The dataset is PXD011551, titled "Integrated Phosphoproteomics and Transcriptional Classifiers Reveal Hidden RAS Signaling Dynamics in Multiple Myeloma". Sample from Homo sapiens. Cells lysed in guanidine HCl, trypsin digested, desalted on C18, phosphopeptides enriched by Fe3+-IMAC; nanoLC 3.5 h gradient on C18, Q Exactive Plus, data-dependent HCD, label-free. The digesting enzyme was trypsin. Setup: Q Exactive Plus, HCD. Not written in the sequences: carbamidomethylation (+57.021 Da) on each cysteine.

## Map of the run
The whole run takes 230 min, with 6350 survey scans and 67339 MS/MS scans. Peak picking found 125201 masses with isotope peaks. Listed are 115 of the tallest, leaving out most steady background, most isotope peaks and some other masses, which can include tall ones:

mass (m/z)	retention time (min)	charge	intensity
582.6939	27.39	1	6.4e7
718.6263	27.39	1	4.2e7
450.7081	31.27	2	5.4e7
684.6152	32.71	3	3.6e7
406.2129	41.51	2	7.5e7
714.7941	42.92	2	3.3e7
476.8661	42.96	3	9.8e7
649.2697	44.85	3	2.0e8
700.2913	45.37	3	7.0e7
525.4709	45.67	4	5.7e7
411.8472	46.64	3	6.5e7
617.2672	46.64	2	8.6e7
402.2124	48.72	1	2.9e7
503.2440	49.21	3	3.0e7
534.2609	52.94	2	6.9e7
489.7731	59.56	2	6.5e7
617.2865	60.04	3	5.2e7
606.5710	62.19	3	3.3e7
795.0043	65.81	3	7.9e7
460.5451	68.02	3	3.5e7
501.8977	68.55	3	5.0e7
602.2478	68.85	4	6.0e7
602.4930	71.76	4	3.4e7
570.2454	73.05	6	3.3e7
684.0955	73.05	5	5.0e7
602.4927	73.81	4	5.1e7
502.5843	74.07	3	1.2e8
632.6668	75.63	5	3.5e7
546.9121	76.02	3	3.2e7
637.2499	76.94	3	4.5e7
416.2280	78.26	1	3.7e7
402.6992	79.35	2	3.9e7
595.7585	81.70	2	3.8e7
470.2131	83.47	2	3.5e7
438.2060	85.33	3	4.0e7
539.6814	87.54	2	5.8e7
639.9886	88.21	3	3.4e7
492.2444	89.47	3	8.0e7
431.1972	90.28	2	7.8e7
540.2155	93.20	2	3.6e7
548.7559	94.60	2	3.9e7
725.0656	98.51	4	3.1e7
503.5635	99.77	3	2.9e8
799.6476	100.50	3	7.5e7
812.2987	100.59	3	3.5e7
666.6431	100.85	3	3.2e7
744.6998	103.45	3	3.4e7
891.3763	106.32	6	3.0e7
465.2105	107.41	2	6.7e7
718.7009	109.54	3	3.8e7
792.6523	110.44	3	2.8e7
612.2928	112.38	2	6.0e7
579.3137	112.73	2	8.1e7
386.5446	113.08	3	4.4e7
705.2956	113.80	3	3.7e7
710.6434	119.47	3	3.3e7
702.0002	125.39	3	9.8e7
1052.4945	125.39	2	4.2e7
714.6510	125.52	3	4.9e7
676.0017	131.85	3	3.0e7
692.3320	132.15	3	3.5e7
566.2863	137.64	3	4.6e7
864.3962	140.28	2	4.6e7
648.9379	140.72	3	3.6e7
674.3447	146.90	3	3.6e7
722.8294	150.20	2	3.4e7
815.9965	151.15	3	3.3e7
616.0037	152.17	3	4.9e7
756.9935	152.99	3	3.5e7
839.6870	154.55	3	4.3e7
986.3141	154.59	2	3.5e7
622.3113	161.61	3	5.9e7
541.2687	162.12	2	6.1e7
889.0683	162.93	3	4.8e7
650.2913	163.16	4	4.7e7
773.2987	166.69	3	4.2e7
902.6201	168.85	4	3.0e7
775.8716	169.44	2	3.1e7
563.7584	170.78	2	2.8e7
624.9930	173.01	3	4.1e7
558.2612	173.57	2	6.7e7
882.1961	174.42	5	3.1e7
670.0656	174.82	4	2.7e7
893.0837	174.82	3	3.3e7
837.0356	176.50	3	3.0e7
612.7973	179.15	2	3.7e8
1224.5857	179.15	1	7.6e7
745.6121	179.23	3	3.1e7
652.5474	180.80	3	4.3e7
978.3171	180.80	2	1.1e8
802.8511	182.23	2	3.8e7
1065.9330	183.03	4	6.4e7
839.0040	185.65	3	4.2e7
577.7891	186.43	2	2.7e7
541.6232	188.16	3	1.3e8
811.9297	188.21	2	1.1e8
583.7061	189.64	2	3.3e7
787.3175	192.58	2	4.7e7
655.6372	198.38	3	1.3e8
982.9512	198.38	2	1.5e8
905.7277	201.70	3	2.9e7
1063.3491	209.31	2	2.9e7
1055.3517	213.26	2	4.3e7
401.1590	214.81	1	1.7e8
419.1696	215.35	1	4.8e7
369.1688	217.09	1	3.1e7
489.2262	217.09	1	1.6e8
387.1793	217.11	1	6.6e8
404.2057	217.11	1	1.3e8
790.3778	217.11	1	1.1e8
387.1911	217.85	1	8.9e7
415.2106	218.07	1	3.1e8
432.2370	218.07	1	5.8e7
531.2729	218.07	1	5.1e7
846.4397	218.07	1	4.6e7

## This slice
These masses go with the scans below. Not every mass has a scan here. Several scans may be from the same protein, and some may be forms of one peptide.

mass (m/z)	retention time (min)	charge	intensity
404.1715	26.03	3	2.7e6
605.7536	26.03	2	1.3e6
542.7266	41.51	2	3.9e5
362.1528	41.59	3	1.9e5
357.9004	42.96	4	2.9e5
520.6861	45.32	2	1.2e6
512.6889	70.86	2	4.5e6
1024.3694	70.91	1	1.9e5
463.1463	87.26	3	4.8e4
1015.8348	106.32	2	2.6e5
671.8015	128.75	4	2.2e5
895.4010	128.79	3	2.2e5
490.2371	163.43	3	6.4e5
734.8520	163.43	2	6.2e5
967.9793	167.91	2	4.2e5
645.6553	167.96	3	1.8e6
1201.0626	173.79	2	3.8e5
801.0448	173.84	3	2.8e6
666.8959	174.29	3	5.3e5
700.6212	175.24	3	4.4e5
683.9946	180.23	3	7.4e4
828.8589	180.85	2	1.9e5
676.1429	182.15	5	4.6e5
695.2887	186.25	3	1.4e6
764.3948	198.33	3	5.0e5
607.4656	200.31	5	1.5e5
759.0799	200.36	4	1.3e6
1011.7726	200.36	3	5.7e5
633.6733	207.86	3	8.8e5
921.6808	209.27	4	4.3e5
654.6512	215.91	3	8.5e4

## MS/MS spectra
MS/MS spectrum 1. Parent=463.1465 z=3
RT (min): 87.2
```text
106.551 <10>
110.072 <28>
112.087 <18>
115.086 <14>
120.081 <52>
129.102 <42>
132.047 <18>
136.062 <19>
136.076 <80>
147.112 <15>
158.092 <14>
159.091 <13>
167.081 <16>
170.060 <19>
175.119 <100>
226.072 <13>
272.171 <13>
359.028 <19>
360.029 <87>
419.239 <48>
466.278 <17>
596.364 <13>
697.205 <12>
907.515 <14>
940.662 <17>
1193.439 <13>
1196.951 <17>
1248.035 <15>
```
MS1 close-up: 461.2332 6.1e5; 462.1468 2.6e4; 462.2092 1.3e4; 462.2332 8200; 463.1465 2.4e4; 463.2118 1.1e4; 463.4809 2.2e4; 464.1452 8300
Ranked matches: no peptide assigned

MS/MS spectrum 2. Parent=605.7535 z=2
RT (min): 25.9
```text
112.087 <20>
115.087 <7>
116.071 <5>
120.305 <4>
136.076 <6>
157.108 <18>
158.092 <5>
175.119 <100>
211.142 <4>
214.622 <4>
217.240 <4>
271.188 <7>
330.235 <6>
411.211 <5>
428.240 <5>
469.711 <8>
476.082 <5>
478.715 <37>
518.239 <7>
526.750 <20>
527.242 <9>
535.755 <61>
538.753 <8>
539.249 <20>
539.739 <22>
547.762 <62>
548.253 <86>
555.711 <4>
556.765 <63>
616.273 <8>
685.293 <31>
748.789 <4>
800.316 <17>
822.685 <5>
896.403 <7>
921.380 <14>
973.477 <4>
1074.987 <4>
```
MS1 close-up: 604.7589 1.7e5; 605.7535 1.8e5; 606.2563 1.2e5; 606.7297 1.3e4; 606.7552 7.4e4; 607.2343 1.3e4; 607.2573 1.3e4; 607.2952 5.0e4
Ranked matches:
- RRDS[+79.9663]YYDR (0.99)
What each peak is:
* 112.087 = immonium R-NH3
* 136.076 = immonium Y
* 157.108 = y1-H2O
* 158.092 = y1-NH3
* 175.119 = y1
* 411.211 = b3-NH3
* 428.240 = b3
* 469.711 = b7-H3PO4^2+
* 478.715 = y7-H3PO4^2+
* 556.765 = precursor-H3PO4^2+
* 616.273 = y4
* 685.293 = y5-H3PO4
* 800.316 = y6-H3PO4
* 921.380 = b6

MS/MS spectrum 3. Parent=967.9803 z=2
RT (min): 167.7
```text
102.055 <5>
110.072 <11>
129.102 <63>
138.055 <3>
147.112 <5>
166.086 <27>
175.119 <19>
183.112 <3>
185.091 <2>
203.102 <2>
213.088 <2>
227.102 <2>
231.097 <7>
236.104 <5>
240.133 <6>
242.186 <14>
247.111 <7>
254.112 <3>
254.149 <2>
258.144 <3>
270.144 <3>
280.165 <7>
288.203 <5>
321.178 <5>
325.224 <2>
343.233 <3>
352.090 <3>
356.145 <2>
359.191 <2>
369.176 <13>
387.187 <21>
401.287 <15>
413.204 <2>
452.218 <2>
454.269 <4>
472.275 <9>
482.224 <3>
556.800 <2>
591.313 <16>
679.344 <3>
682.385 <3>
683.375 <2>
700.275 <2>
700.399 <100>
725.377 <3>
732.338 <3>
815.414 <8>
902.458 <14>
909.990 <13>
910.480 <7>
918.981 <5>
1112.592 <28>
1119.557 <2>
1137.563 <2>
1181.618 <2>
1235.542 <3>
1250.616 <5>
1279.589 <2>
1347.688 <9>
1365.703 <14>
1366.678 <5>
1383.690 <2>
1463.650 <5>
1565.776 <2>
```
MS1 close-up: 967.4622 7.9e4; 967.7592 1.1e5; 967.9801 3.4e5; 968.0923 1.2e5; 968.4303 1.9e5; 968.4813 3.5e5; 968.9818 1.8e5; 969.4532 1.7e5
Ranked matches:
- IKTEPSS[+79.9663]PLSDPSDIIR (0.98)
What each peak is:
* 102.055 = immonium E
* 175.119 = y1
* 185.091 = internal PS
* 203.102 = internal TE-CO
* 213.088 = internal DP
* 227.102 = internal EP
* 231.097 = internal TE
* 242.186 = b2
* 288.203 = y2
* 325.224 = b3-H2O
* 343.233 = b3
* 352.090 = internal PSS[+79.9663]
* 359.191 = internal KTE
* 401.287 = y3
* 413.204 = internal PLSD
* 454.269 = b4-H2O
* 472.275 = b4
* 556.800 = y10^2+
* 591.313 = y11-H3PO4^2+
* 682.385 = y6-H2O
* 683.375 = y6-NH3
* 700.399 = y6
* 725.377 = b7-H3PO4
* 732.338 = y13^2+
* 815.414 = y7
* 902.458 = y8
* 918.981 = precursor-H3PO4^2+
* 1112.592 = y10
* 1137.563 = b11-H3PO4
* 1181.618 = y11-H3PO4
* 1235.542 = b11
* 1279.589 = y11
* 1365.703 = y13-H3PO4

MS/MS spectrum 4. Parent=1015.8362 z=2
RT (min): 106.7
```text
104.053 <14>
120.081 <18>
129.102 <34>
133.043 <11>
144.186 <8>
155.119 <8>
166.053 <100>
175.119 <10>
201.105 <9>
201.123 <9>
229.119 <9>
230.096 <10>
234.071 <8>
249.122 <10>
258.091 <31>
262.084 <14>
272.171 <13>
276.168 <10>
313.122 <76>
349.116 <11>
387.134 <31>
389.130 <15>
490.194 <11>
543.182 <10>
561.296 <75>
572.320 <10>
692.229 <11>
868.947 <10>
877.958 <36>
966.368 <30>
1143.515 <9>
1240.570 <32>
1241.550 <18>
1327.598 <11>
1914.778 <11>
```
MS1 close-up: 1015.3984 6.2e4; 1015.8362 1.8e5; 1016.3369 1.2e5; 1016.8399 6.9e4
Ranked matches:
- VENM[+15.9949]SSNQDGNDS[+79.9663]DEFM[+15.9949] (0.40)
- VENM[+15.9949]SS[+79.9663]NQDGNDSDEFM[+15.9949] (0.25)
- VENM[+15.9949]S[+79.9663]SNQDGNDSDEFM[+15.9949] (0.20)
What each peak is under the best match:
* 104.053 = immonium M
* 120.081 = immonium F
* 166.053 = y1
* 201.123 = a2
* 229.119 = b2
* 249.122 = y2-CH4SO
* 313.122 = y2
* 349.116 = internal NM[+15.9949]S
* 490.194 = b4

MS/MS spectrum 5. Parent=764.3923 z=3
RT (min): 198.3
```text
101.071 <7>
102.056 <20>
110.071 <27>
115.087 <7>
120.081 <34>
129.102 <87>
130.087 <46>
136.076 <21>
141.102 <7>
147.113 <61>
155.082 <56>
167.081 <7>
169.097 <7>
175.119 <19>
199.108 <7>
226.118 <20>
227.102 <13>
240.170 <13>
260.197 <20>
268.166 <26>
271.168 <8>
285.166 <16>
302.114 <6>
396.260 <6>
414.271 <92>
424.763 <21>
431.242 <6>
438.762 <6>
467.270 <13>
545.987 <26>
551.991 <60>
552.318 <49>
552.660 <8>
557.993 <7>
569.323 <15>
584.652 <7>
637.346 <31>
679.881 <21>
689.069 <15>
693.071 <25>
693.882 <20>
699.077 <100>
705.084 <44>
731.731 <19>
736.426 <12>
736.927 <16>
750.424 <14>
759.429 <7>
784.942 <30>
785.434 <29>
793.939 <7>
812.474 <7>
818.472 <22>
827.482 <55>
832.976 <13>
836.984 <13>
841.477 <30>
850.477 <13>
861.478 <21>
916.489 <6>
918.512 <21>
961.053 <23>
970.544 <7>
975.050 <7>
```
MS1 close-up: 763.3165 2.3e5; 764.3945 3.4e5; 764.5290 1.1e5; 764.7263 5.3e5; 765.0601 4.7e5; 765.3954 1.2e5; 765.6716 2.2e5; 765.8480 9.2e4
Ranked matches:
- RRQQPPLGPSSS[+79.9663]LLS[+79.9663]LPGLK (0.35)
- RRQQPPLGPSS[+79.9663]SLLS[+79.9663]LPGLK (0.30)
- RRQQPPLGPS[+79.9663]SSLLS[+79.9663]LPGLK (0.20)
What each peak is under the best match:
* 101.071 = immonium Q
* 129.102 = y1-H2O
* 130.087 = y1-NH3
* 147.113 = y1
* 260.197 = y2
* 268.166 = internal PLG
* 285.166 = b4^2+
* 396.260 = y4-H2O
* 414.271 = y4
* 438.762 = b7^2+
* 467.270 = b8^2+
* 569.323 = b4
* 637.346 = b12-H3PO4^2+
* 693.882 = b13-H3PO4^2+
* 731.731 = precursor-H3PO4^3+
* 750.424 = b14-H3PO4^2+

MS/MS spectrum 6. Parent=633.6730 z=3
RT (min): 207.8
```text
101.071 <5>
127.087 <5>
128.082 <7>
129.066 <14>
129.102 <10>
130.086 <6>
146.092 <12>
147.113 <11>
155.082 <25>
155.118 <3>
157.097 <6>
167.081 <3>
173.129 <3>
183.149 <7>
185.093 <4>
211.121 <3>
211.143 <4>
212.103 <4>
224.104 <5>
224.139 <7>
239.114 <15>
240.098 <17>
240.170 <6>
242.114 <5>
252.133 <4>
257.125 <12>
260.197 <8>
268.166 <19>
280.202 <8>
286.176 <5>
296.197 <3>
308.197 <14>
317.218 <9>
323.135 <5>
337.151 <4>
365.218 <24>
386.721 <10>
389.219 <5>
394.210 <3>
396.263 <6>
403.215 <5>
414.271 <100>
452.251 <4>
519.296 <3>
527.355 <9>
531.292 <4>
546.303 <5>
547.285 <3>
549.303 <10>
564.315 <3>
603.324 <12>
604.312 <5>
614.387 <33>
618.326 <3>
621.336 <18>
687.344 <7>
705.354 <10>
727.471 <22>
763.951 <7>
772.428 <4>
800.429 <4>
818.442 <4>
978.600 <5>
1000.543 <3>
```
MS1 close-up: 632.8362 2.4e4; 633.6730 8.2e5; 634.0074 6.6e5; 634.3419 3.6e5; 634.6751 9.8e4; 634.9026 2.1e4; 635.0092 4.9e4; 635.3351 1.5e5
Ranked matches:
- QQPPLGPSS[+79.9663]SLLSLPGLK (0.35)
- QQPPLGPSSS[+79.9663]LLSLPGLK (0.35)
- QQPPLGPS[+79.9663]SSLLSLPGLK (0.30)
What each peak is under the best match:
* 101.071 = a1
* 127.087 = internal GP-CO
* 129.102 = y1-H2O
* 130.086 = y1-NH3
* 147.113 = y1
* 155.082 = internal GP
* 157.097 = internal PS-CO
* 167.081 = internal PS-H2O
* 183.149 = internal PL-CO
* 185.093 = internal PS
* 211.143 = internal PL
* 224.104 = internal GPS-H2O
* 239.114 = b2-H2O
* 240.098 = b2-NH3
* 242.114 = internal GPS
* 257.125 = b2
* 260.197 = y2
* 268.166 = internal PLG
* 308.197 = internal PPL
* 317.218 = y3
* 337.151 = b3-NH3
* 365.218 = internal PPLG
* 396.263 = y4-H2O
* 414.271 = y4
* 452.251 = internal PLGPS
* 527.355 = y5
* 546.303 = b5-H2O
* 547.285 = b5-NH3
* 549.303 = internal PPLGPS
* 564.315 = b5
* 603.324 = b6-H2O
* 604.312 = b6-NH3
* 614.387 = y6
* 621.336 = b6
* 727.471 = y7

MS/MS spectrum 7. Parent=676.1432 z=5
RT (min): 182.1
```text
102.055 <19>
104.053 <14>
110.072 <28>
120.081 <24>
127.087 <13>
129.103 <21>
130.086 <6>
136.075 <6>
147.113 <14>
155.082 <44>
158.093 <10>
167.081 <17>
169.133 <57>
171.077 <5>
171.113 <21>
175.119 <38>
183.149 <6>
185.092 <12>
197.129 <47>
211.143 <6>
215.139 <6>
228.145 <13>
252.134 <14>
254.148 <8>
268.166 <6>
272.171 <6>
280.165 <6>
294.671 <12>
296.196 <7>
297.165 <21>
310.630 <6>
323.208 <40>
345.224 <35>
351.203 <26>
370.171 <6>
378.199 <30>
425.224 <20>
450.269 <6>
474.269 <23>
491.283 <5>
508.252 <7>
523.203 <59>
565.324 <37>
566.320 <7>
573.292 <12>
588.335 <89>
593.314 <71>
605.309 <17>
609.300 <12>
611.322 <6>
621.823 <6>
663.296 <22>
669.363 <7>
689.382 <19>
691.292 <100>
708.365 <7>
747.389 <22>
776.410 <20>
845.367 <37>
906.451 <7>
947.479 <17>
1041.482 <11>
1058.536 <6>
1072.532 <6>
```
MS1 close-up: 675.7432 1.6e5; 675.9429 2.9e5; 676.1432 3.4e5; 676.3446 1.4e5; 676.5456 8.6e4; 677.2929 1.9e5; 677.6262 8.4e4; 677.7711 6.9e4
Ranked matches:
- RAS[+79.9663]AGPAPGPVVTAEGLHPSLPSPTGNSTPLGSSK as its M+2 isotope (0.90)
What each peak is:
* 102.055 = immonium E
* 110.072 = immonium H
* 127.087 = internal GP-CO
* 129.103 = y1-H2O
* 130.086 = y1-NH3
* 147.113 = y1
* 155.082 = internal GP
* 167.081 = internal PS-H2O
* 169.133 = internal PV-CO
* 171.113 = internal GL
* 183.149 = internal LP-CO
* 185.092 = internal PS
* 197.129 = internal PV
* 211.143 = internal LP
* 228.145 = b2
* 252.134 = internal PGP
* 254.148 = internal GPV
* 268.166 = internal PLG
* 294.671 = y6^2+
* 296.196 = internal PVV
* 297.165 = b3-H3PO4
* 310.630 = b6^2+
* 351.203 = internal PGPV
* 370.171 = internal PTGN
* 378.199 = y4
* 425.224 = b5-H3PO4
* 450.269 = internal PGPVV
* 491.283 = y5
* 523.203 = b5
* 573.292 = y12^2+
* 588.335 = y6
* 593.314 = b7-H3PO4
* 663.296 = a7
* 689.382 = y7
* 691.292 = b7
* 747.389 = b9-H3PO4
* 776.410 = y8
* 845.367 = b9
* 947.479 = y10
* 1041.482 = b11
* 1058.536 = y22-H2O^2+

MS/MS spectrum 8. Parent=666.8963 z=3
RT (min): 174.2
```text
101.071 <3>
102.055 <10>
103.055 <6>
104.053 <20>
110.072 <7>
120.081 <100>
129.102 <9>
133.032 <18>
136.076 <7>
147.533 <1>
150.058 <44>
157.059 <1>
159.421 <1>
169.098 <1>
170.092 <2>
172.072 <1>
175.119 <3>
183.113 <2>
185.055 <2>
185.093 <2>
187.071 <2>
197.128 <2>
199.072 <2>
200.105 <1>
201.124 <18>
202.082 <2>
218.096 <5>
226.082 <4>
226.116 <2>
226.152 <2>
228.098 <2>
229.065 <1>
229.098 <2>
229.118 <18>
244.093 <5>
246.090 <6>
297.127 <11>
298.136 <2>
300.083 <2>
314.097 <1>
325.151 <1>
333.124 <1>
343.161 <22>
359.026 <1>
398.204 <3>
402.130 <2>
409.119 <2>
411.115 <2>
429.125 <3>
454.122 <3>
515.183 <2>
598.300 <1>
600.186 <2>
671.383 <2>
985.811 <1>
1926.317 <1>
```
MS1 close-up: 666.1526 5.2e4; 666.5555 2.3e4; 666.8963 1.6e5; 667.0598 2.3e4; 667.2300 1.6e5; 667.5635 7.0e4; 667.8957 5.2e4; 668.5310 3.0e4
Ranked matches:
- VENMSSNQDGNDS[+79.9663]DEFM (0.45)
- VENMSS[+79.9663]NQDGNDSDEFM (0.25)
- VENMS[+79.9663]SNQDGNDSDEFM (0.20)
What each peak is under the best match:
* 101.071 = immonium Q
* 102.055 = immonium E
* 104.053 = immonium M
* 120.081 = immonium F
* 150.058 = y1
* 172.072 = internal GN
* 201.124 = a2
* 202.082 = internal SN
* 218.096 = internal NM-CO
* 226.082 = internal EN-H2O
* 229.118 = b2
* 244.093 = internal EN
* 246.090 = internal NM
* 297.127 = y2
* 325.151 = b3-H2O
* 333.124 = internal NMS
* 343.161 = b3

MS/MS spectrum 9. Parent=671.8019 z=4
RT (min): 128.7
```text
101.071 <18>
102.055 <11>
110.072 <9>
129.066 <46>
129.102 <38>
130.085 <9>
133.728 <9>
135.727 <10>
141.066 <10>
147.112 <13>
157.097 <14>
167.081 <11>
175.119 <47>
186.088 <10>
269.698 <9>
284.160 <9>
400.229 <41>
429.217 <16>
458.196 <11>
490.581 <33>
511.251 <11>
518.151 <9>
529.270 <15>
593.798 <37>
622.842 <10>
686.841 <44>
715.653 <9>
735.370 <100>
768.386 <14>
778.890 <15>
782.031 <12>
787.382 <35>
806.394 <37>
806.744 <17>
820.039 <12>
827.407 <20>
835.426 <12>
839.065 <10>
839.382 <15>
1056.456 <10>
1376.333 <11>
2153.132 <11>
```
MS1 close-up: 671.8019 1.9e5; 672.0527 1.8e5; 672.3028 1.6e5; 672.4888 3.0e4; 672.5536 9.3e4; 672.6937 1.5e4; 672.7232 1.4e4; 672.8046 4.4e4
Ranked matches:
- AGGGGAARS[+79.9663]VS[+79.9663]PSPSVLSEGRDEPQR (0.90)
What each peak is:
* 101.071 = a2
* 102.055 = immonium E
* 129.066 = b2
* 175.119 = y1
* 186.088 = b3
* 284.160 = internal PSV
* 400.229 = y3
* 429.217 = y7^2+
* 458.196 = internal EGRD
* 490.581 = y13^3+
* 529.270 = y4
* 593.798 = y10^2+
* 686.841 = y12^2+
* 735.370 = y13^2+
* 778.890 = y14^2+
* 827.407 = y15^2+
* 1056.456 = y9-NH3

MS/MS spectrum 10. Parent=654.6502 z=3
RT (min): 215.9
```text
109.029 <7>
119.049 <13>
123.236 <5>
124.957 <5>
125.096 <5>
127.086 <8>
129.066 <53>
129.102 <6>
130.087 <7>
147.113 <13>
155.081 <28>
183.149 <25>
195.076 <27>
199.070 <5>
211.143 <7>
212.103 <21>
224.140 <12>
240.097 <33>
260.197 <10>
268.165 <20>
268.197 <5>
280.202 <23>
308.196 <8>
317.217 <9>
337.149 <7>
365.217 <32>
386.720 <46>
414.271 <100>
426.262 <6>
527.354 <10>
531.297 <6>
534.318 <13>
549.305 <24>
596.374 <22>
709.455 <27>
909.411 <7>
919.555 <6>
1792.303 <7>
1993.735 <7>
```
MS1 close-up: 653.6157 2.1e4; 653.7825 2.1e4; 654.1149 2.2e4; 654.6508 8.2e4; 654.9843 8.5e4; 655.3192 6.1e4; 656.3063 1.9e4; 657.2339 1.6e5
Ranked matches:
- [-17.0265]-QQPPLGPS[+79.9663]SSLLS[+79.9663]LPGLK (0.35)
- [-17.0265]-QQPPLGPSS[+79.9663]SLLS[+79.9663]LPGLK (0.30)
- [-17.0265]-QQPPLGPSSS[+79.9663]LLS[+79.9663]LPGLK (0.30)
What each peak is under the best match:
* 129.102 = y1-H2O
* 130.087 = y1-NH3
* 147.113 = y1
* 212.103 = a2
* 240.097 = b2
* 260.197 = y2
* 268.165 = internal PLG
* 308.196 = internal PPL
* 317.217 = y3
* 337.149 = b3
* 365.217 = internal PPLG
* 414.271 = y4
* 527.354 = y5
* 596.374 = y6-H3PO4
* 709.455 = y7-H3PO4

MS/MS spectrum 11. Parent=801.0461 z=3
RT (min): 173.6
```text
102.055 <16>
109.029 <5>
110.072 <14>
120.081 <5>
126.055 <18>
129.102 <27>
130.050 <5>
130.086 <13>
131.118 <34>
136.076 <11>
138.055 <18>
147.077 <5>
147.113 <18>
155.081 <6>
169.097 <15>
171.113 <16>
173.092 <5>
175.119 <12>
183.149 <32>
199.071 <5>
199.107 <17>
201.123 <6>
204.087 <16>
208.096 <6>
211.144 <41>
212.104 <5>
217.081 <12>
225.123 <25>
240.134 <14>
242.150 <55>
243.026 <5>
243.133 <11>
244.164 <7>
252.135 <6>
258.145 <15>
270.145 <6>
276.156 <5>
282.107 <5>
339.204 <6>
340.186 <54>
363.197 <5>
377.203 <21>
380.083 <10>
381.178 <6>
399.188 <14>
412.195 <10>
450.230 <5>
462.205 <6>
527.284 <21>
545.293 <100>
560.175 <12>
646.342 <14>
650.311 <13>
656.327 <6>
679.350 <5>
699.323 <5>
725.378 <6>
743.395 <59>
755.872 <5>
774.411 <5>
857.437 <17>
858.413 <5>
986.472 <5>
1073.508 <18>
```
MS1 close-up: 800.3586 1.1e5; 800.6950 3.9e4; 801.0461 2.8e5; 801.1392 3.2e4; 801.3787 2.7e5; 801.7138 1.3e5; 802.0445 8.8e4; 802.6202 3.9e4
Ranked matches:
- IQPLEPDS[+79.9663]PTGLSENPTPATEK (0.85)
- IQPLEPDSPT[+79.9663]GLSENPTPATEK (0.15)
What each peak is under the best match:
* 102.055 = immonium E
* 129.102 = y1-H2O
* 130.086 = y1-NH3
* 147.113 = y1
* 155.081 = internal AT-H2O
* 169.097 = internal PA
* 171.113 = internal GL
* 173.092 = internal AT
* 183.149 = internal PL-CO
* 199.071 = internal SE-H2O
* 199.107 = internal PT
* 201.123 = internal LS
* 211.144 = internal PL
* 212.104 = internal NP
* 217.081 = internal SE
* 225.123 = b2-NH3
* 242.150 = b2
* 243.133 = internal LE
* 252.135 = internal TPA-H2O
* 258.145 = y2-H2O
* 270.145 = internal TPA
* 276.156 = y2
* 339.204 = b3
* 340.186 = internal PLE
* 363.197 = y7-H2O^2+
* 377.203 = y3
* 380.083 = internal PDS[+79.9663]
* 399.188 = internal PATE
* 527.284 = y5-H2O
* 545.293 = y5
* 646.342 = y6
* 725.378 = y7-H2O
* 743.395 = y7
* 755.872 = y15-H3PO4^2+
* 857.437 = y8
* 986.472 = y9
* 1073.508 = y10

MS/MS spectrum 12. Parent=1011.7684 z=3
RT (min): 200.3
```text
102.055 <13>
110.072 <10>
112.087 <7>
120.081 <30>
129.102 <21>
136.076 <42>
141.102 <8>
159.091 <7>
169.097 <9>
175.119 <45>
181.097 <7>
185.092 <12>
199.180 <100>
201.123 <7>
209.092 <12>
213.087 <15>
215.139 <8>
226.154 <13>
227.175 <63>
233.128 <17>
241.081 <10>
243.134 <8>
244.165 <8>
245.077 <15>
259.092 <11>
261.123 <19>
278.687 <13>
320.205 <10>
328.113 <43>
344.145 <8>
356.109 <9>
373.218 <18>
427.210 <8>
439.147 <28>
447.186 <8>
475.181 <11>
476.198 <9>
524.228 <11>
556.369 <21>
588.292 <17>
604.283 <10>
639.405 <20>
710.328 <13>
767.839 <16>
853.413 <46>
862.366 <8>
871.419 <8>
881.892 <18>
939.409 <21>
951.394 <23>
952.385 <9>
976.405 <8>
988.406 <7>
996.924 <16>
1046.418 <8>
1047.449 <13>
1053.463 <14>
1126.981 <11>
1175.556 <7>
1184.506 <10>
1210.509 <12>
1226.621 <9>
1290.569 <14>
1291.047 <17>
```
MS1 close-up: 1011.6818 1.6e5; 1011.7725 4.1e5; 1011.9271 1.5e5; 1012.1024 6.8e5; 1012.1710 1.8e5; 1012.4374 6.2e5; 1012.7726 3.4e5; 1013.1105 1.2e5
Ranked matches:
- ILEPDDFLDDLDDEDYEEDT[+79.9663]PKRR (0.99)
What each peak is:
* 102.055 = immonium E
* 112.087 = immonium R-NH3
* 120.081 = immonium F
* 136.076 = immonium Y
* 175.119 = y1
* 185.092 = internal PD-CO
* 199.180 = a2
* 213.087 = internal PD
* 215.139 = internal LE-CO
* 226.154 = internal PK
* 227.175 = b2
* 241.081 = internal EE-H2O
* 243.134 = internal LE
* 245.077 = internal DE
* 259.092 = internal EE
* 278.687 = y4^2+
* 320.205 = y5-H3PO4^2+
* 328.113 = internal PDD
* 344.145 = internal LDD
* 475.181 = internal PDDF
* 556.369 = y4
* 588.292 = y9-H3PO4^2+
* 639.405 = y5-H3PO4
* 710.328 = y11-H3PO4^2+
* 767.839 = y12-H3PO4^2+
* 881.892 = y14-H3PO4^2+
* 939.409 = y15-H3PO4^2+
* 988.406 = y15^2+
* 996.924 = y16-H3PO4^2+
* 1053.463 = y17-H3PO4^2+
* 1184.506 = y19-H3PO4^2+

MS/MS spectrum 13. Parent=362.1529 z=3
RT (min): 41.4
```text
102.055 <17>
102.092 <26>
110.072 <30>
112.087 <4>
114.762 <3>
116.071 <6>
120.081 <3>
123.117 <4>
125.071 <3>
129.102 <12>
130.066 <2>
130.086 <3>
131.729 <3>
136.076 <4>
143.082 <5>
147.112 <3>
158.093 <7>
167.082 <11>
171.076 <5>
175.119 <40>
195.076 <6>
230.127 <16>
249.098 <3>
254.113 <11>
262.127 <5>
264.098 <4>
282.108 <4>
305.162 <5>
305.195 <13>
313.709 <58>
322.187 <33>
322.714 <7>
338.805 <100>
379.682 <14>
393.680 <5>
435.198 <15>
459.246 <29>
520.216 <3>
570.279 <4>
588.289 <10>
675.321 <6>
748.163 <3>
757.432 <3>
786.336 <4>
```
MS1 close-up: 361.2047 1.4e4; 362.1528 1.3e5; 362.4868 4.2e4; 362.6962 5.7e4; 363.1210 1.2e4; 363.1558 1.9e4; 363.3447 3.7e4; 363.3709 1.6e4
Ranked matches:
- VET[+79.9663]SEHFR (0.98)
What each peak is:
* 102.055 = immonium E
* 110.072 = immonium H
* 112.087 = immonium R-NH3
* 120.081 = immonium F
* 158.093 = y1-NH3
* 175.119 = y1
* 230.127 = y3^2+
* 305.162 = y2-NH3
* 322.187 = y2
* 379.682 = y6-H3PO4^2+
* 459.246 = y3
* 570.279 = y4-H2O
* 588.289 = y4
* 675.321 = y5

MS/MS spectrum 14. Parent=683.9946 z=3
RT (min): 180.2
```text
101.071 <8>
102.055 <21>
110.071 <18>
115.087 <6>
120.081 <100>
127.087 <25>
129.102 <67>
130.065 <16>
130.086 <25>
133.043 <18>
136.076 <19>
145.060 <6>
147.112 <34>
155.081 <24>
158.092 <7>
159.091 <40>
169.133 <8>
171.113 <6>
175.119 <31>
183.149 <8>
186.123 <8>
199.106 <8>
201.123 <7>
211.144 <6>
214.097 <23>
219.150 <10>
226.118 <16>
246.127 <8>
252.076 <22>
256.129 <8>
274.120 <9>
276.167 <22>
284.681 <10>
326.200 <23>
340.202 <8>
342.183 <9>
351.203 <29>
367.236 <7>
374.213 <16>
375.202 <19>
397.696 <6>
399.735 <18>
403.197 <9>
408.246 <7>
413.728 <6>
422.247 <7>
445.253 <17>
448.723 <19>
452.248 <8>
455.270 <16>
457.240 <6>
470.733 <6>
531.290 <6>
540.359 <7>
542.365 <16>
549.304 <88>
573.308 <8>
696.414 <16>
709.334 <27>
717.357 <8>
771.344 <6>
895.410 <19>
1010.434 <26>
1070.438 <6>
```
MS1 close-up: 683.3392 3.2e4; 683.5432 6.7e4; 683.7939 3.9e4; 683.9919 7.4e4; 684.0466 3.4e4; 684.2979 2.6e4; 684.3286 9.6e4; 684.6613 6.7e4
Ranked matches:
- TKRS[+79.9663]IQFVDWCPTGFK (0.75)
- T[+79.9663]KRSIQFVDWCPTGFK (0.25)
What each peak is under the best match:
* 101.071 = immonium Q
* 120.081 = immonium F
* 129.102 = y1-H2O
* 130.086 = y1-NH3
* 133.043 = immonium C(cam)
* 147.112 = y1
* 159.091 = immonium W
* 171.113 = internal PT-CO
* 199.106 = internal PT
* 256.129 = internal PTG
* 284.681 = b5-H3PO4^2+
* 351.203 = y3
* 375.202 = internal QFV
* 397.696 = b6^2+
* 403.197 = internal PTGF
* 422.247 = b7-H3PO4^2+
* 452.248 = y4
* 455.270 = b4-H3PO4
* 531.290 = y5-H2O
* 549.304 = y5
* 696.414 = b6-H3PO4
* 709.334 = y6
* 895.410 = y7
* 1010.434 = y8

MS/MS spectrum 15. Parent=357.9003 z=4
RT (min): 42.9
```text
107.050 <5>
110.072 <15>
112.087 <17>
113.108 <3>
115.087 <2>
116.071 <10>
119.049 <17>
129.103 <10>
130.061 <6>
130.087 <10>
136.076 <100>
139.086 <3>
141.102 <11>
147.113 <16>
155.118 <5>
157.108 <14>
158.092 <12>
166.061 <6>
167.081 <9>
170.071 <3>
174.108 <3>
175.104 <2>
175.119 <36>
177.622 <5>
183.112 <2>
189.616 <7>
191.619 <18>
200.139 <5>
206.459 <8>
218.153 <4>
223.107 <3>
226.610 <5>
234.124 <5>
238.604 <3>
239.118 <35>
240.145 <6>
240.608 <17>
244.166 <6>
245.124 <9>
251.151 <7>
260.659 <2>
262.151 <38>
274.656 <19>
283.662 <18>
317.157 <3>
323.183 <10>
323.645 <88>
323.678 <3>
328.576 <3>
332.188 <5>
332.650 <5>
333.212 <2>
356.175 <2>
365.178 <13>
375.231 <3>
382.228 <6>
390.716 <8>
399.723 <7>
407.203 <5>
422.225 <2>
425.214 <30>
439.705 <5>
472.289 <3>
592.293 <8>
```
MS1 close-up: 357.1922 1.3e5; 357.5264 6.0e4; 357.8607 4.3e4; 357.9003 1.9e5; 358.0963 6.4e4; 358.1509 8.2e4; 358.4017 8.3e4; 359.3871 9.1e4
Ranked matches:
- RRS[+79.9663]PSPY[+79.9663]YSR (0.65)
- RRS[+79.9663]PS[+79.9663]PYYSR (0.30)
What each peak is under the best match:
* 112.087 = immonium R-NH3
* 136.076 = immonium Y
* 157.108 = b2^2+
* 158.092 = y1-NH3
* 175.119 = y1
* 191.619 = b3-H3PO4^2+
* 240.145 = b4-H3PO4^2+
* 240.608 = b3^2+
* 245.124 = y2-NH3
* 262.151 = y2
* 283.662 = b5-H3PO4^2+
* 323.645 = b5-H2O^2+
* 332.188 = b6-H3PO4^2+
* 332.650 = b5^2+
* 382.228 = b3-H3PO4
* 407.203 = y3-H2O
* 425.214 = y3

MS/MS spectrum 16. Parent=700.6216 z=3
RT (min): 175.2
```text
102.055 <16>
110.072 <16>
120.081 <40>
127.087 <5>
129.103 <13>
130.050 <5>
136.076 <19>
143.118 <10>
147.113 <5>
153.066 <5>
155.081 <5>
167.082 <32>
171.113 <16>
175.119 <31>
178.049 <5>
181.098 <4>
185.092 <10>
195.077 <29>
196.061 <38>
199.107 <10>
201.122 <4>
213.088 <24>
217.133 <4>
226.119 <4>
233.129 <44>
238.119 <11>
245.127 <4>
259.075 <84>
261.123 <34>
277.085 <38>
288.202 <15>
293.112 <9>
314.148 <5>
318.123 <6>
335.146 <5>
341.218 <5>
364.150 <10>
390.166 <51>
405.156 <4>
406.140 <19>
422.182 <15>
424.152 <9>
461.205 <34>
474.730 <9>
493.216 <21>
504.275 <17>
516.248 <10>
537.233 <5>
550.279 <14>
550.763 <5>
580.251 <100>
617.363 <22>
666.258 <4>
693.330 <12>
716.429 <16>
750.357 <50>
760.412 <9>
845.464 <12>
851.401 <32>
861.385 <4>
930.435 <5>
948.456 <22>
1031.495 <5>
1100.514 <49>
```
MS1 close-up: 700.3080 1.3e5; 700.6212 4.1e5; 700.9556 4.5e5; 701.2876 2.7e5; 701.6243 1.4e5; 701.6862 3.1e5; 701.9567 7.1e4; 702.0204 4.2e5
Ranked matches:
- EM[+15.9949]FPYEAST[+79.9663]PTGISASCR (0.90)
- EM[+15.9949]FPYEAS[+79.9663]TPTGISASCR (0.05)
What each peak is under the best match:
* 102.055 = a1
* 120.081 = immonium F
* 136.076 = immonium Y
* 143.118 = internal GI-CO
* 171.113 = internal GI
* 175.119 = y1
* 181.098 = internal PT-H2O
* 199.107 = internal PT
* 201.122 = internal IS
* 213.088 = b2-CH4SO
* 217.133 = internal FP-CO
* 233.129 = internal PY-CO
* 245.127 = internal FP
* 259.075 = b2-H2O
* 261.123 = internal PY
* 277.085 = b2
* 293.112 = internal YE
* 318.123 = y2-NH3
* 335.146 = y2
* 364.150 = internal YEA
* 390.166 = internal PYE
* 405.156 = y3-NH3
* 406.140 = b3-H2O
* 422.182 = y3
* 424.152 = b3
* 461.205 = internal PYEA
* 474.730 = y9^2+
* 493.216 = y4
* 516.248 = y10-H3PO4^2+
* 537.233 = internal FPYE
* 580.251 = y5
* 666.258 = b5-H2O
* 693.330 = y6
* 750.357 = y7
* 851.401 = y8
* 930.435 = y9-H2O
* 948.456 = y9
* 1031.495 = y10-H3PO4

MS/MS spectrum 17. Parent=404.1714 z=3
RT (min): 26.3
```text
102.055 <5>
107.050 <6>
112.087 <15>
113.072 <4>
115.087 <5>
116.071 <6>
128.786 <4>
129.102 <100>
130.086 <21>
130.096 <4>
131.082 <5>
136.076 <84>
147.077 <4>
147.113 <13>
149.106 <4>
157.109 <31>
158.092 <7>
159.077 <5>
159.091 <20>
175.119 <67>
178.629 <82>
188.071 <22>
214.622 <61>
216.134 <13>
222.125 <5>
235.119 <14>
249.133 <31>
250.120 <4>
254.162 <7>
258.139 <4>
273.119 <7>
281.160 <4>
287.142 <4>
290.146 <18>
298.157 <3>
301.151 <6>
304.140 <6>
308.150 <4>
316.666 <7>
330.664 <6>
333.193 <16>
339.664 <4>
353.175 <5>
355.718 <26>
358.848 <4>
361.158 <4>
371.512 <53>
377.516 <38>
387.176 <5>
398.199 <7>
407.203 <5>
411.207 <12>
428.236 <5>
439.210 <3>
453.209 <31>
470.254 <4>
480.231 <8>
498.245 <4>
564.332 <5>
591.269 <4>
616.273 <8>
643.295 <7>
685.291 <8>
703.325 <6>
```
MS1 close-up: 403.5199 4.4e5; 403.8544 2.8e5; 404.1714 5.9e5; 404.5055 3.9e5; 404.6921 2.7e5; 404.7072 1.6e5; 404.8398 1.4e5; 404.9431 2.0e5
Same neutral mass as scan 2, at another charge and at about the same time. Shared peaks include scan 2's b3, y1 and y4.
Ranked matches:
- RRDS[+79.9663]YYDR (0.99)
What each peak is:
* 112.087 = immonium R-NH3
* 136.076 = immonium Y
* 157.109 = b2^2+
* 158.092 = y1-NH3
* 175.119 = y1
* 214.622 = b3^2+
* 249.133 = b4-H3PO4^2+
* 273.119 = y2-NH3
* 290.146 = y2
* 330.664 = b5-H3PO4^2+
* 371.512 = precursor-H3PO4^3+
* 411.207 = b3-NH3
* 428.236 = b3
* 453.209 = y3
* 616.273 = y4
* 685.291 = y5-H3PO4

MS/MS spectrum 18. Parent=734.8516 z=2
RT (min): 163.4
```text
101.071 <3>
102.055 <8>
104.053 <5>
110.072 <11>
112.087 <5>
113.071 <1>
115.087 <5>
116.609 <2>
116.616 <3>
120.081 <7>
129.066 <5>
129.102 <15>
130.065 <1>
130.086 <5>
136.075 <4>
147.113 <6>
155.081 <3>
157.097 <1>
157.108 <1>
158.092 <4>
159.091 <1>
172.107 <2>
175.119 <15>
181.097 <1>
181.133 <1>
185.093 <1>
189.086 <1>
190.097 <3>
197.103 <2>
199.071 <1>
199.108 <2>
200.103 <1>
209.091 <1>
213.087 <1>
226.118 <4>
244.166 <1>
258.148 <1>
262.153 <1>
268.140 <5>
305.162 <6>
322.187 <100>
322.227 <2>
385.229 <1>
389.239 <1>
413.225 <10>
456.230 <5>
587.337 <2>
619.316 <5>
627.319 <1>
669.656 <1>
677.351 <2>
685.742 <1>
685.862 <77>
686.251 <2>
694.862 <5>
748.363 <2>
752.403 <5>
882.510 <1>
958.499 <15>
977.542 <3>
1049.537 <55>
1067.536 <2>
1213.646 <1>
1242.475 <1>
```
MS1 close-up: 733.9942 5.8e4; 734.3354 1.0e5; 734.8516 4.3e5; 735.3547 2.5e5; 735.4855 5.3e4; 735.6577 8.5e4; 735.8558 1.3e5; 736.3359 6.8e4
Ranked matches:
- GAAGRPLELS[+79.9663]DFR (0.99)
What each peak is:
* 101.071 = a2
* 102.055 = immonium E
* 112.087 = immonium R-NH3
* 120.081 = immonium F
* 129.066 = b2
* 157.108 = y1-H2O
* 158.092 = y1-NH3
* 172.107 = a3
* 175.119 = y1
* 200.103 = b3
* 305.162 = y2-NH3
* 322.187 = y2
* 385.229 = a5
* 413.225 = b5
* 619.316 = y5-H3PO4
* 685.862 = precursor-H3PO4^2+
* 748.363 = y6-H3PO4
* 752.403 = b8
* 958.499 = y8-H3PO4
* 1049.537 = b11-H3PO4

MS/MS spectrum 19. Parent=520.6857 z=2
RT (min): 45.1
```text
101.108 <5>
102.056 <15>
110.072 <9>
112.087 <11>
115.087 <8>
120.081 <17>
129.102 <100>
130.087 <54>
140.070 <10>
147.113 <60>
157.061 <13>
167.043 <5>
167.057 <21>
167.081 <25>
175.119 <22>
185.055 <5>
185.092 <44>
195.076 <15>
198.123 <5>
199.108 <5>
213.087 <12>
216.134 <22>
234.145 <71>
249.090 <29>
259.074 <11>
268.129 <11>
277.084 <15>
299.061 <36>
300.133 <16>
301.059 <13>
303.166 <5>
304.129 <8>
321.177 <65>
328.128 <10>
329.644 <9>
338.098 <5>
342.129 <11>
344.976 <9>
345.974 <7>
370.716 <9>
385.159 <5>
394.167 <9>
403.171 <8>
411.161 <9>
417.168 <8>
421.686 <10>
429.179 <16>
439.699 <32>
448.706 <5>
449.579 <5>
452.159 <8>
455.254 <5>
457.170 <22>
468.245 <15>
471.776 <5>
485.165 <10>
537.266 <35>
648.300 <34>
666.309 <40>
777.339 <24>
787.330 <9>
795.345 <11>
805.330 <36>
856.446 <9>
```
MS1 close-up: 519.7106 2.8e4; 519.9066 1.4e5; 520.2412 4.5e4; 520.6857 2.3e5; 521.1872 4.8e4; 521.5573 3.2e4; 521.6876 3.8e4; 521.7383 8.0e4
Ranked matches:
- M[+15.9949]EES[+79.9663]FSSK (0.99)
What each peak is:
* 101.108 = immonium K
* 102.056 = immonium E
* 120.081 = immonium F
* 129.102 = y1-H2O
* 130.087 = y1-NH3
* 147.113 = y1
* 213.087 = b2-CH4SO
* 216.134 = y2-H2O
* 234.145 = y2
* 249.090 = a2
* 259.074 = b2-H2O
* 277.084 = b2
* 303.166 = y3-H2O
* 321.177 = y3
* 342.129 = b3-CH4SO
* 468.245 = y4
* 537.266 = y5-H3PO4
* 666.309 = y6-H3PO4
* 795.345 = y7-H3PO4

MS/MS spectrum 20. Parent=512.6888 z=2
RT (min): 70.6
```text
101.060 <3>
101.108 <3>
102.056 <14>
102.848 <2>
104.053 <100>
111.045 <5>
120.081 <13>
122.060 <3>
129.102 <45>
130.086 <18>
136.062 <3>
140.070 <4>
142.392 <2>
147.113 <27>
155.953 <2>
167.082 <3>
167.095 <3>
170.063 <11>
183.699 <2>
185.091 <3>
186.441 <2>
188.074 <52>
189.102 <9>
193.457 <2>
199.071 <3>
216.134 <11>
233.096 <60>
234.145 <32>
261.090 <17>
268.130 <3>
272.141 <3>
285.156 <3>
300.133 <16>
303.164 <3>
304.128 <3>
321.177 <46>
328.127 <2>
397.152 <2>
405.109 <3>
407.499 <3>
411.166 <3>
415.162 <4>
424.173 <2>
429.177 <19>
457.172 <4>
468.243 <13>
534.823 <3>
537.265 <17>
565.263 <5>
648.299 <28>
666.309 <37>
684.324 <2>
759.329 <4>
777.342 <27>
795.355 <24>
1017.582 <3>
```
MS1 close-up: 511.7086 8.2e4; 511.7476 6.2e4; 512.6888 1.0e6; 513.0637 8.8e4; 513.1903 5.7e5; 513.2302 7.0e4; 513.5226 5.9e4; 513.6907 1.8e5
Compared with scan 19, this peptide measures about 15.99 Da lighter. The peaks in common include that scan's y1, y2, y3 and y4. Moved by the same mass: scan 19's b2 to 261.090.
Ranked matches:
- MEES[+79.9663]FSSK (0.99)
What each peak is:
* 101.108 = immonium K
* 102.056 = immonium E
* 104.053 = immonium M
* 120.081 = immonium F
* 129.102 = y1-H2O
* 130.086 = y1-NH3
* 147.113 = y1
* 216.134 = y2-H2O
* 233.096 = a2
* 234.145 = y2
* 261.090 = b2
* 303.164 = y3-H2O
* 321.177 = y3
* 468.243 = y4
* 537.265 = y5-H3PO4
* 666.309 = y6-H3PO4
* 795.355 = y7-H3PO4

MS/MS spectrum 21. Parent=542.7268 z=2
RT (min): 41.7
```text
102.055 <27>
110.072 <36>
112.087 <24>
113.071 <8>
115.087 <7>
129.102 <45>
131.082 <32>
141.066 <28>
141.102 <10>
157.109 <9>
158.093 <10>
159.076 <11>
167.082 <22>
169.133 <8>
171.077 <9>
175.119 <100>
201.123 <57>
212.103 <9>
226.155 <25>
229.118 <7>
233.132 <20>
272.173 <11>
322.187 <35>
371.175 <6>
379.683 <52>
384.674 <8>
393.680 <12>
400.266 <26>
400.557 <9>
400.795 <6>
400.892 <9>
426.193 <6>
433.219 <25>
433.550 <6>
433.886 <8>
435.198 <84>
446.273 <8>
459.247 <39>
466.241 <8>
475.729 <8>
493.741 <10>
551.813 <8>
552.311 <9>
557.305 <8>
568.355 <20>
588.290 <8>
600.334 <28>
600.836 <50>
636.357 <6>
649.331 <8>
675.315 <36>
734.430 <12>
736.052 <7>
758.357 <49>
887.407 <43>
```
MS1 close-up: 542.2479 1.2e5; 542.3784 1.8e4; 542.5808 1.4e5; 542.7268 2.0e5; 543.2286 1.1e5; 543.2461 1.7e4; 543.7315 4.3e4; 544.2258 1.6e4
Same neutral mass as scan 13, in a different charge state and at about the same time. Recurring here: that scan's y1, y2, y3, y4 and y5.
Ranked matches:
- VET[+79.9663]SEHFR (0.90)
- VETS[+79.9663]EHFR (0.10)
What each peak is under the best match:
* 102.055 = immonium E
* 110.072 = immonium H
* 112.087 = immonium R-NH3
* 157.109 = y1-H2O
* 158.093 = y1-NH3
* 175.119 = y1
* 201.123 = a2
* 229.118 = b2
* 322.187 = y2
* 379.683 = y6-H3PO4^2+
* 459.247 = y3
* 493.741 = precursor-H3PO4^2+
* 588.290 = y4
* 675.315 = y5
* 758.357 = y6-H3PO4
* 887.407 = y7-H3PO4

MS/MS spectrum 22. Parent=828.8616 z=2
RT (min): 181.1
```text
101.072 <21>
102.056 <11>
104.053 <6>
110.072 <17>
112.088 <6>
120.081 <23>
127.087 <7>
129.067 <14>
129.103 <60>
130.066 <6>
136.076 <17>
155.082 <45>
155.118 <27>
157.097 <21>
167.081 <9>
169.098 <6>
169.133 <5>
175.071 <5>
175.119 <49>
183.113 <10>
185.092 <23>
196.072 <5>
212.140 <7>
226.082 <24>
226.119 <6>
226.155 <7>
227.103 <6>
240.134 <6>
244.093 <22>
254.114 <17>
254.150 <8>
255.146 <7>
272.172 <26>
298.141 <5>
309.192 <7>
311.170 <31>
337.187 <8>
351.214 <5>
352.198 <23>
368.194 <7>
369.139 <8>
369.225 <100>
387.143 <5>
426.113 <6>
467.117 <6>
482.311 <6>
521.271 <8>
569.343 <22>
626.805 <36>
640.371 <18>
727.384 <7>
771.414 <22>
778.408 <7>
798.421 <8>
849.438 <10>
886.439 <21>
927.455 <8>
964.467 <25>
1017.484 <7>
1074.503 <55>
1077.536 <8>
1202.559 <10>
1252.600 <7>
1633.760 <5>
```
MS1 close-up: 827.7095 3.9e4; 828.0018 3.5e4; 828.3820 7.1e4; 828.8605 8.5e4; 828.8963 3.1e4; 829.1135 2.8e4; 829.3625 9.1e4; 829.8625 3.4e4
Ranked matches:
- SSS[+79.9663]LQGMDMASLPPR (0.90)
What each peak is:
* 101.072 = immonium Q
* 104.053 = immonium M
* 112.088 = immonium R-NH3
* 175.071 = b2
* 175.119 = y1
* 244.093 = b3-H3PO4
* 255.146 = y2-NH3
* 272.172 = y2
* 351.214 = y3-H2O
* 352.198 = y3-NH3
* 369.225 = y3
* 482.311 = y4
* 569.343 = y5
* 640.371 = y6
* 771.414 = y7
* 886.439 = y8
* 1017.484 = y9
* 1074.503 = y10
* 1202.559 = y11

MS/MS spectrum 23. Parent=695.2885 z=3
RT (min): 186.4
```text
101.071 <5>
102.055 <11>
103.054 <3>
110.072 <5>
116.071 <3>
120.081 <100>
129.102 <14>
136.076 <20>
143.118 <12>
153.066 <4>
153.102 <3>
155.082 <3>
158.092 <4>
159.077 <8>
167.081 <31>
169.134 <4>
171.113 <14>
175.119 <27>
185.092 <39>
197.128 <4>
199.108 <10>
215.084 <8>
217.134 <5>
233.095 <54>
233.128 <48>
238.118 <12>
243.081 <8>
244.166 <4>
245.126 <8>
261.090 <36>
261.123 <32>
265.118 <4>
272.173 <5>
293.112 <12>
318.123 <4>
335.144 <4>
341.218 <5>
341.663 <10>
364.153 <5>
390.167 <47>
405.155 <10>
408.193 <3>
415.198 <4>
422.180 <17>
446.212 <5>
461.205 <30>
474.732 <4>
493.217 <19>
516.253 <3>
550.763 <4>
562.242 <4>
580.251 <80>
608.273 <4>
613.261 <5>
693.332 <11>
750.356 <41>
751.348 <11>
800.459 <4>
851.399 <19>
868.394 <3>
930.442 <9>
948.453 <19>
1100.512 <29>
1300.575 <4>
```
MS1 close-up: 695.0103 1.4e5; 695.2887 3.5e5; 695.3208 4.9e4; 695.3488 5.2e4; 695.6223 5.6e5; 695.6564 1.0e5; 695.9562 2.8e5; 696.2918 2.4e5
Compared with scan 16, this peptide measures about 16.00 Da lighter. The peaks in common include scan 16's y3, y4, y5, y6, y7, y8, y9 and y9^2+. Moved by the same mass: scan 16's b2 to 261.090.
Ranked matches:
- EMFPYEAST[+79.9663]PTGISASCR (0.65)
- EMFPYEAS[+79.9663]TPTGISASCR (0.25)
- EMFPY[+79.9663]EASTPTGISASCR (0.05)
What each peak is under the best match:
* 102.055 = a1
* 120.081 = immonium F
* 136.076 = immonium Y
* 143.118 = internal GI-CO
* 158.092 = y1-NH3
* 159.077 = internal AS
* 171.113 = internal GI
* 175.119 = y1
* 199.108 = internal PT
* 217.134 = internal FP-CO
* 233.095 = a2
* 233.128 = internal PY-CO
* 243.081 = b2-H2O
* 245.126 = internal FP
* 261.090 = b2
* 261.123 = internal PY
* 265.118 = internal YE-CO
* 293.112 = internal YE
* 318.123 = y2-NH3
* 335.144 = y2
* 390.167 = internal PYE
* 405.155 = y3-NH3
* 408.193 = internal FPY
* 422.180 = y3
* 461.205 = internal PYEA
* 474.732 = y9^2+
* 493.217 = y4
* 516.253 = y10-H3PO4^2+
* 562.242 = y5-H2O
* 580.251 = y5
* 693.332 = y6
* 750.356 = y7
* 851.399 = y8
* 930.442 = y9-H2O
* 948.453 = y9

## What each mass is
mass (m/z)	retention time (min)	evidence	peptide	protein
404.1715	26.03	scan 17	RRDS[+79.9663]YYDR	TRA2A
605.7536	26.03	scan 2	RRDS[+79.9663]YYDR	TRA2A
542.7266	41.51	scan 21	VET[+79.9663]SEHFR (site uncertain)	TMPO
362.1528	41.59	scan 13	VET[+79.9663]SEHFR	TMPO
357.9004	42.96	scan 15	RRS[+79.9663]PSPY[+79.9663]YSR (site uncertain)	TRA2A (or a close relative)
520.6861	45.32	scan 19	M[+15.9949]EES[+79.9663]FSSK	TMPO
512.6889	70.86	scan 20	MEES[+79.9663]FSSK	TMPO
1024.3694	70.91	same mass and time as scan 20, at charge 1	MEES[+79.9663]FSSK	TMPO
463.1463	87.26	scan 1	no label	-
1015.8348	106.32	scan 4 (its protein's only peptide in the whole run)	VENM[+15.9949]SSNQDGNDS[+79.9663]DEFM[+15.9949] (site uncertain)	CCDC25 (rests on one peptide)
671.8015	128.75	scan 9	AGGGGAARS[+79.9663]VS[+79.9663]PSPSVLSEGRDEPQR	CADPS2
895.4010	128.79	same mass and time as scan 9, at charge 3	AGGGGAARS[+79.9663]VS[+79.9663]PSPSVLSEGRDEPQR	CADPS2
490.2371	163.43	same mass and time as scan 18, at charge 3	GAAGRPLELS[+79.9663]DFR	TMPO
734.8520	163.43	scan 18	GAAGRPLELS[+79.9663]DFR	TMPO
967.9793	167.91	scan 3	IKTEPSS[+79.9663]PLSDPSDIIR	ZBTB21
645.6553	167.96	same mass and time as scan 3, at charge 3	IKTEPSS[+79.9663]PLSDPSDIIR	ZBTB21
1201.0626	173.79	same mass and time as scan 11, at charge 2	IQPLEPDS[+79.9663]PTGLSENPTPATEK (site uncertain)	ZBTB21
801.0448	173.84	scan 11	IQPLEPDS[+79.9663]PTGLSENPTPATEK (site uncertain)	ZBTB21
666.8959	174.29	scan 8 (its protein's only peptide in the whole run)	VENMSSNQDGNDS[+79.9663]DEFM (site uncertain)	CCDC25 (rests on one peptide)
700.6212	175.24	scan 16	EM[+15.9949]FPYEAST[+79.9663]PTGISASCR (site uncertain)	TMPO
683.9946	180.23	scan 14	TKRS[+79.9663]IQFVDWCPTGFK (site uncertain)	TUBA1B (or a close relative)
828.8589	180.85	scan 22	SSS[+79.9663]LQGMDMASLPPR	WDR33
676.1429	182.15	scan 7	RAS[+79.9663]AGPAPGPVVTAEGLHPSLPSPTGNSTPLGSSK as its M+2 isotope	TBC1D10B
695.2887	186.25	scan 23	EMFPYEAST[+79.9663]PTGISASCR (site uncertain)	TMPO
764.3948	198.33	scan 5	RRQQPPLGPSSS[+79.9663]LLS[+79.9663]LPGLK (site uncertain)	TBC1D10B
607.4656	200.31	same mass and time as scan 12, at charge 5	ILEPDDFLDDLDDEDYEEDT[+79.9663]PKRR	DPF2
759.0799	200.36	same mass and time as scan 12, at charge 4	ILEPDDFLDDLDDEDYEEDT[+79.9663]PKRR	DPF2
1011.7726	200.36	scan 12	ILEPDDFLDDLDDEDYEEDT[+79.9663]PKRR	DPF2
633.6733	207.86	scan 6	QQPPLGPSS[+79.9663]SLLSLPGLK (site uncertain)	TBC1D10B
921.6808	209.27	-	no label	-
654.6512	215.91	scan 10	[-17.0265]-QQPPLGPS[+79.9663]SSLLS[+79.9663]LPGLK (site uncertain)	TBC1D10B

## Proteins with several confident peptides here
- Scans 2, 15 and 17: 2 peptides of Transformer-2 protein homolog alpha (TRA2A, Q13595). These scans cover residues 233-240 and 258-267 of its 282 residues. 1 of the peptides could also come from a close relative.
- Scans 3 and 11: 2 peptides of Zinc finger and BTB domain-containing protein 21 (ZBTB21, Q9ULJ3). These scans cover residues 429-445 and 996-1017 of its 1066 residues.
- Scans 5, 6, 7 and 10: 3 peptides of TBC1 domain family member 10B (TBC1D10B, Q4KMP7). These scans cover residues 647-666 and 685-719 of its 808 residues.
- Scans 13, 16, 18, 19, 20, 21 and 23: 4 peptides of Lamina-associated polypeptide 2, isoforms beta/gamma (TMPO, P42167). These scans cover residues 262-269, 347-364 and 369-389 of its 454 residues.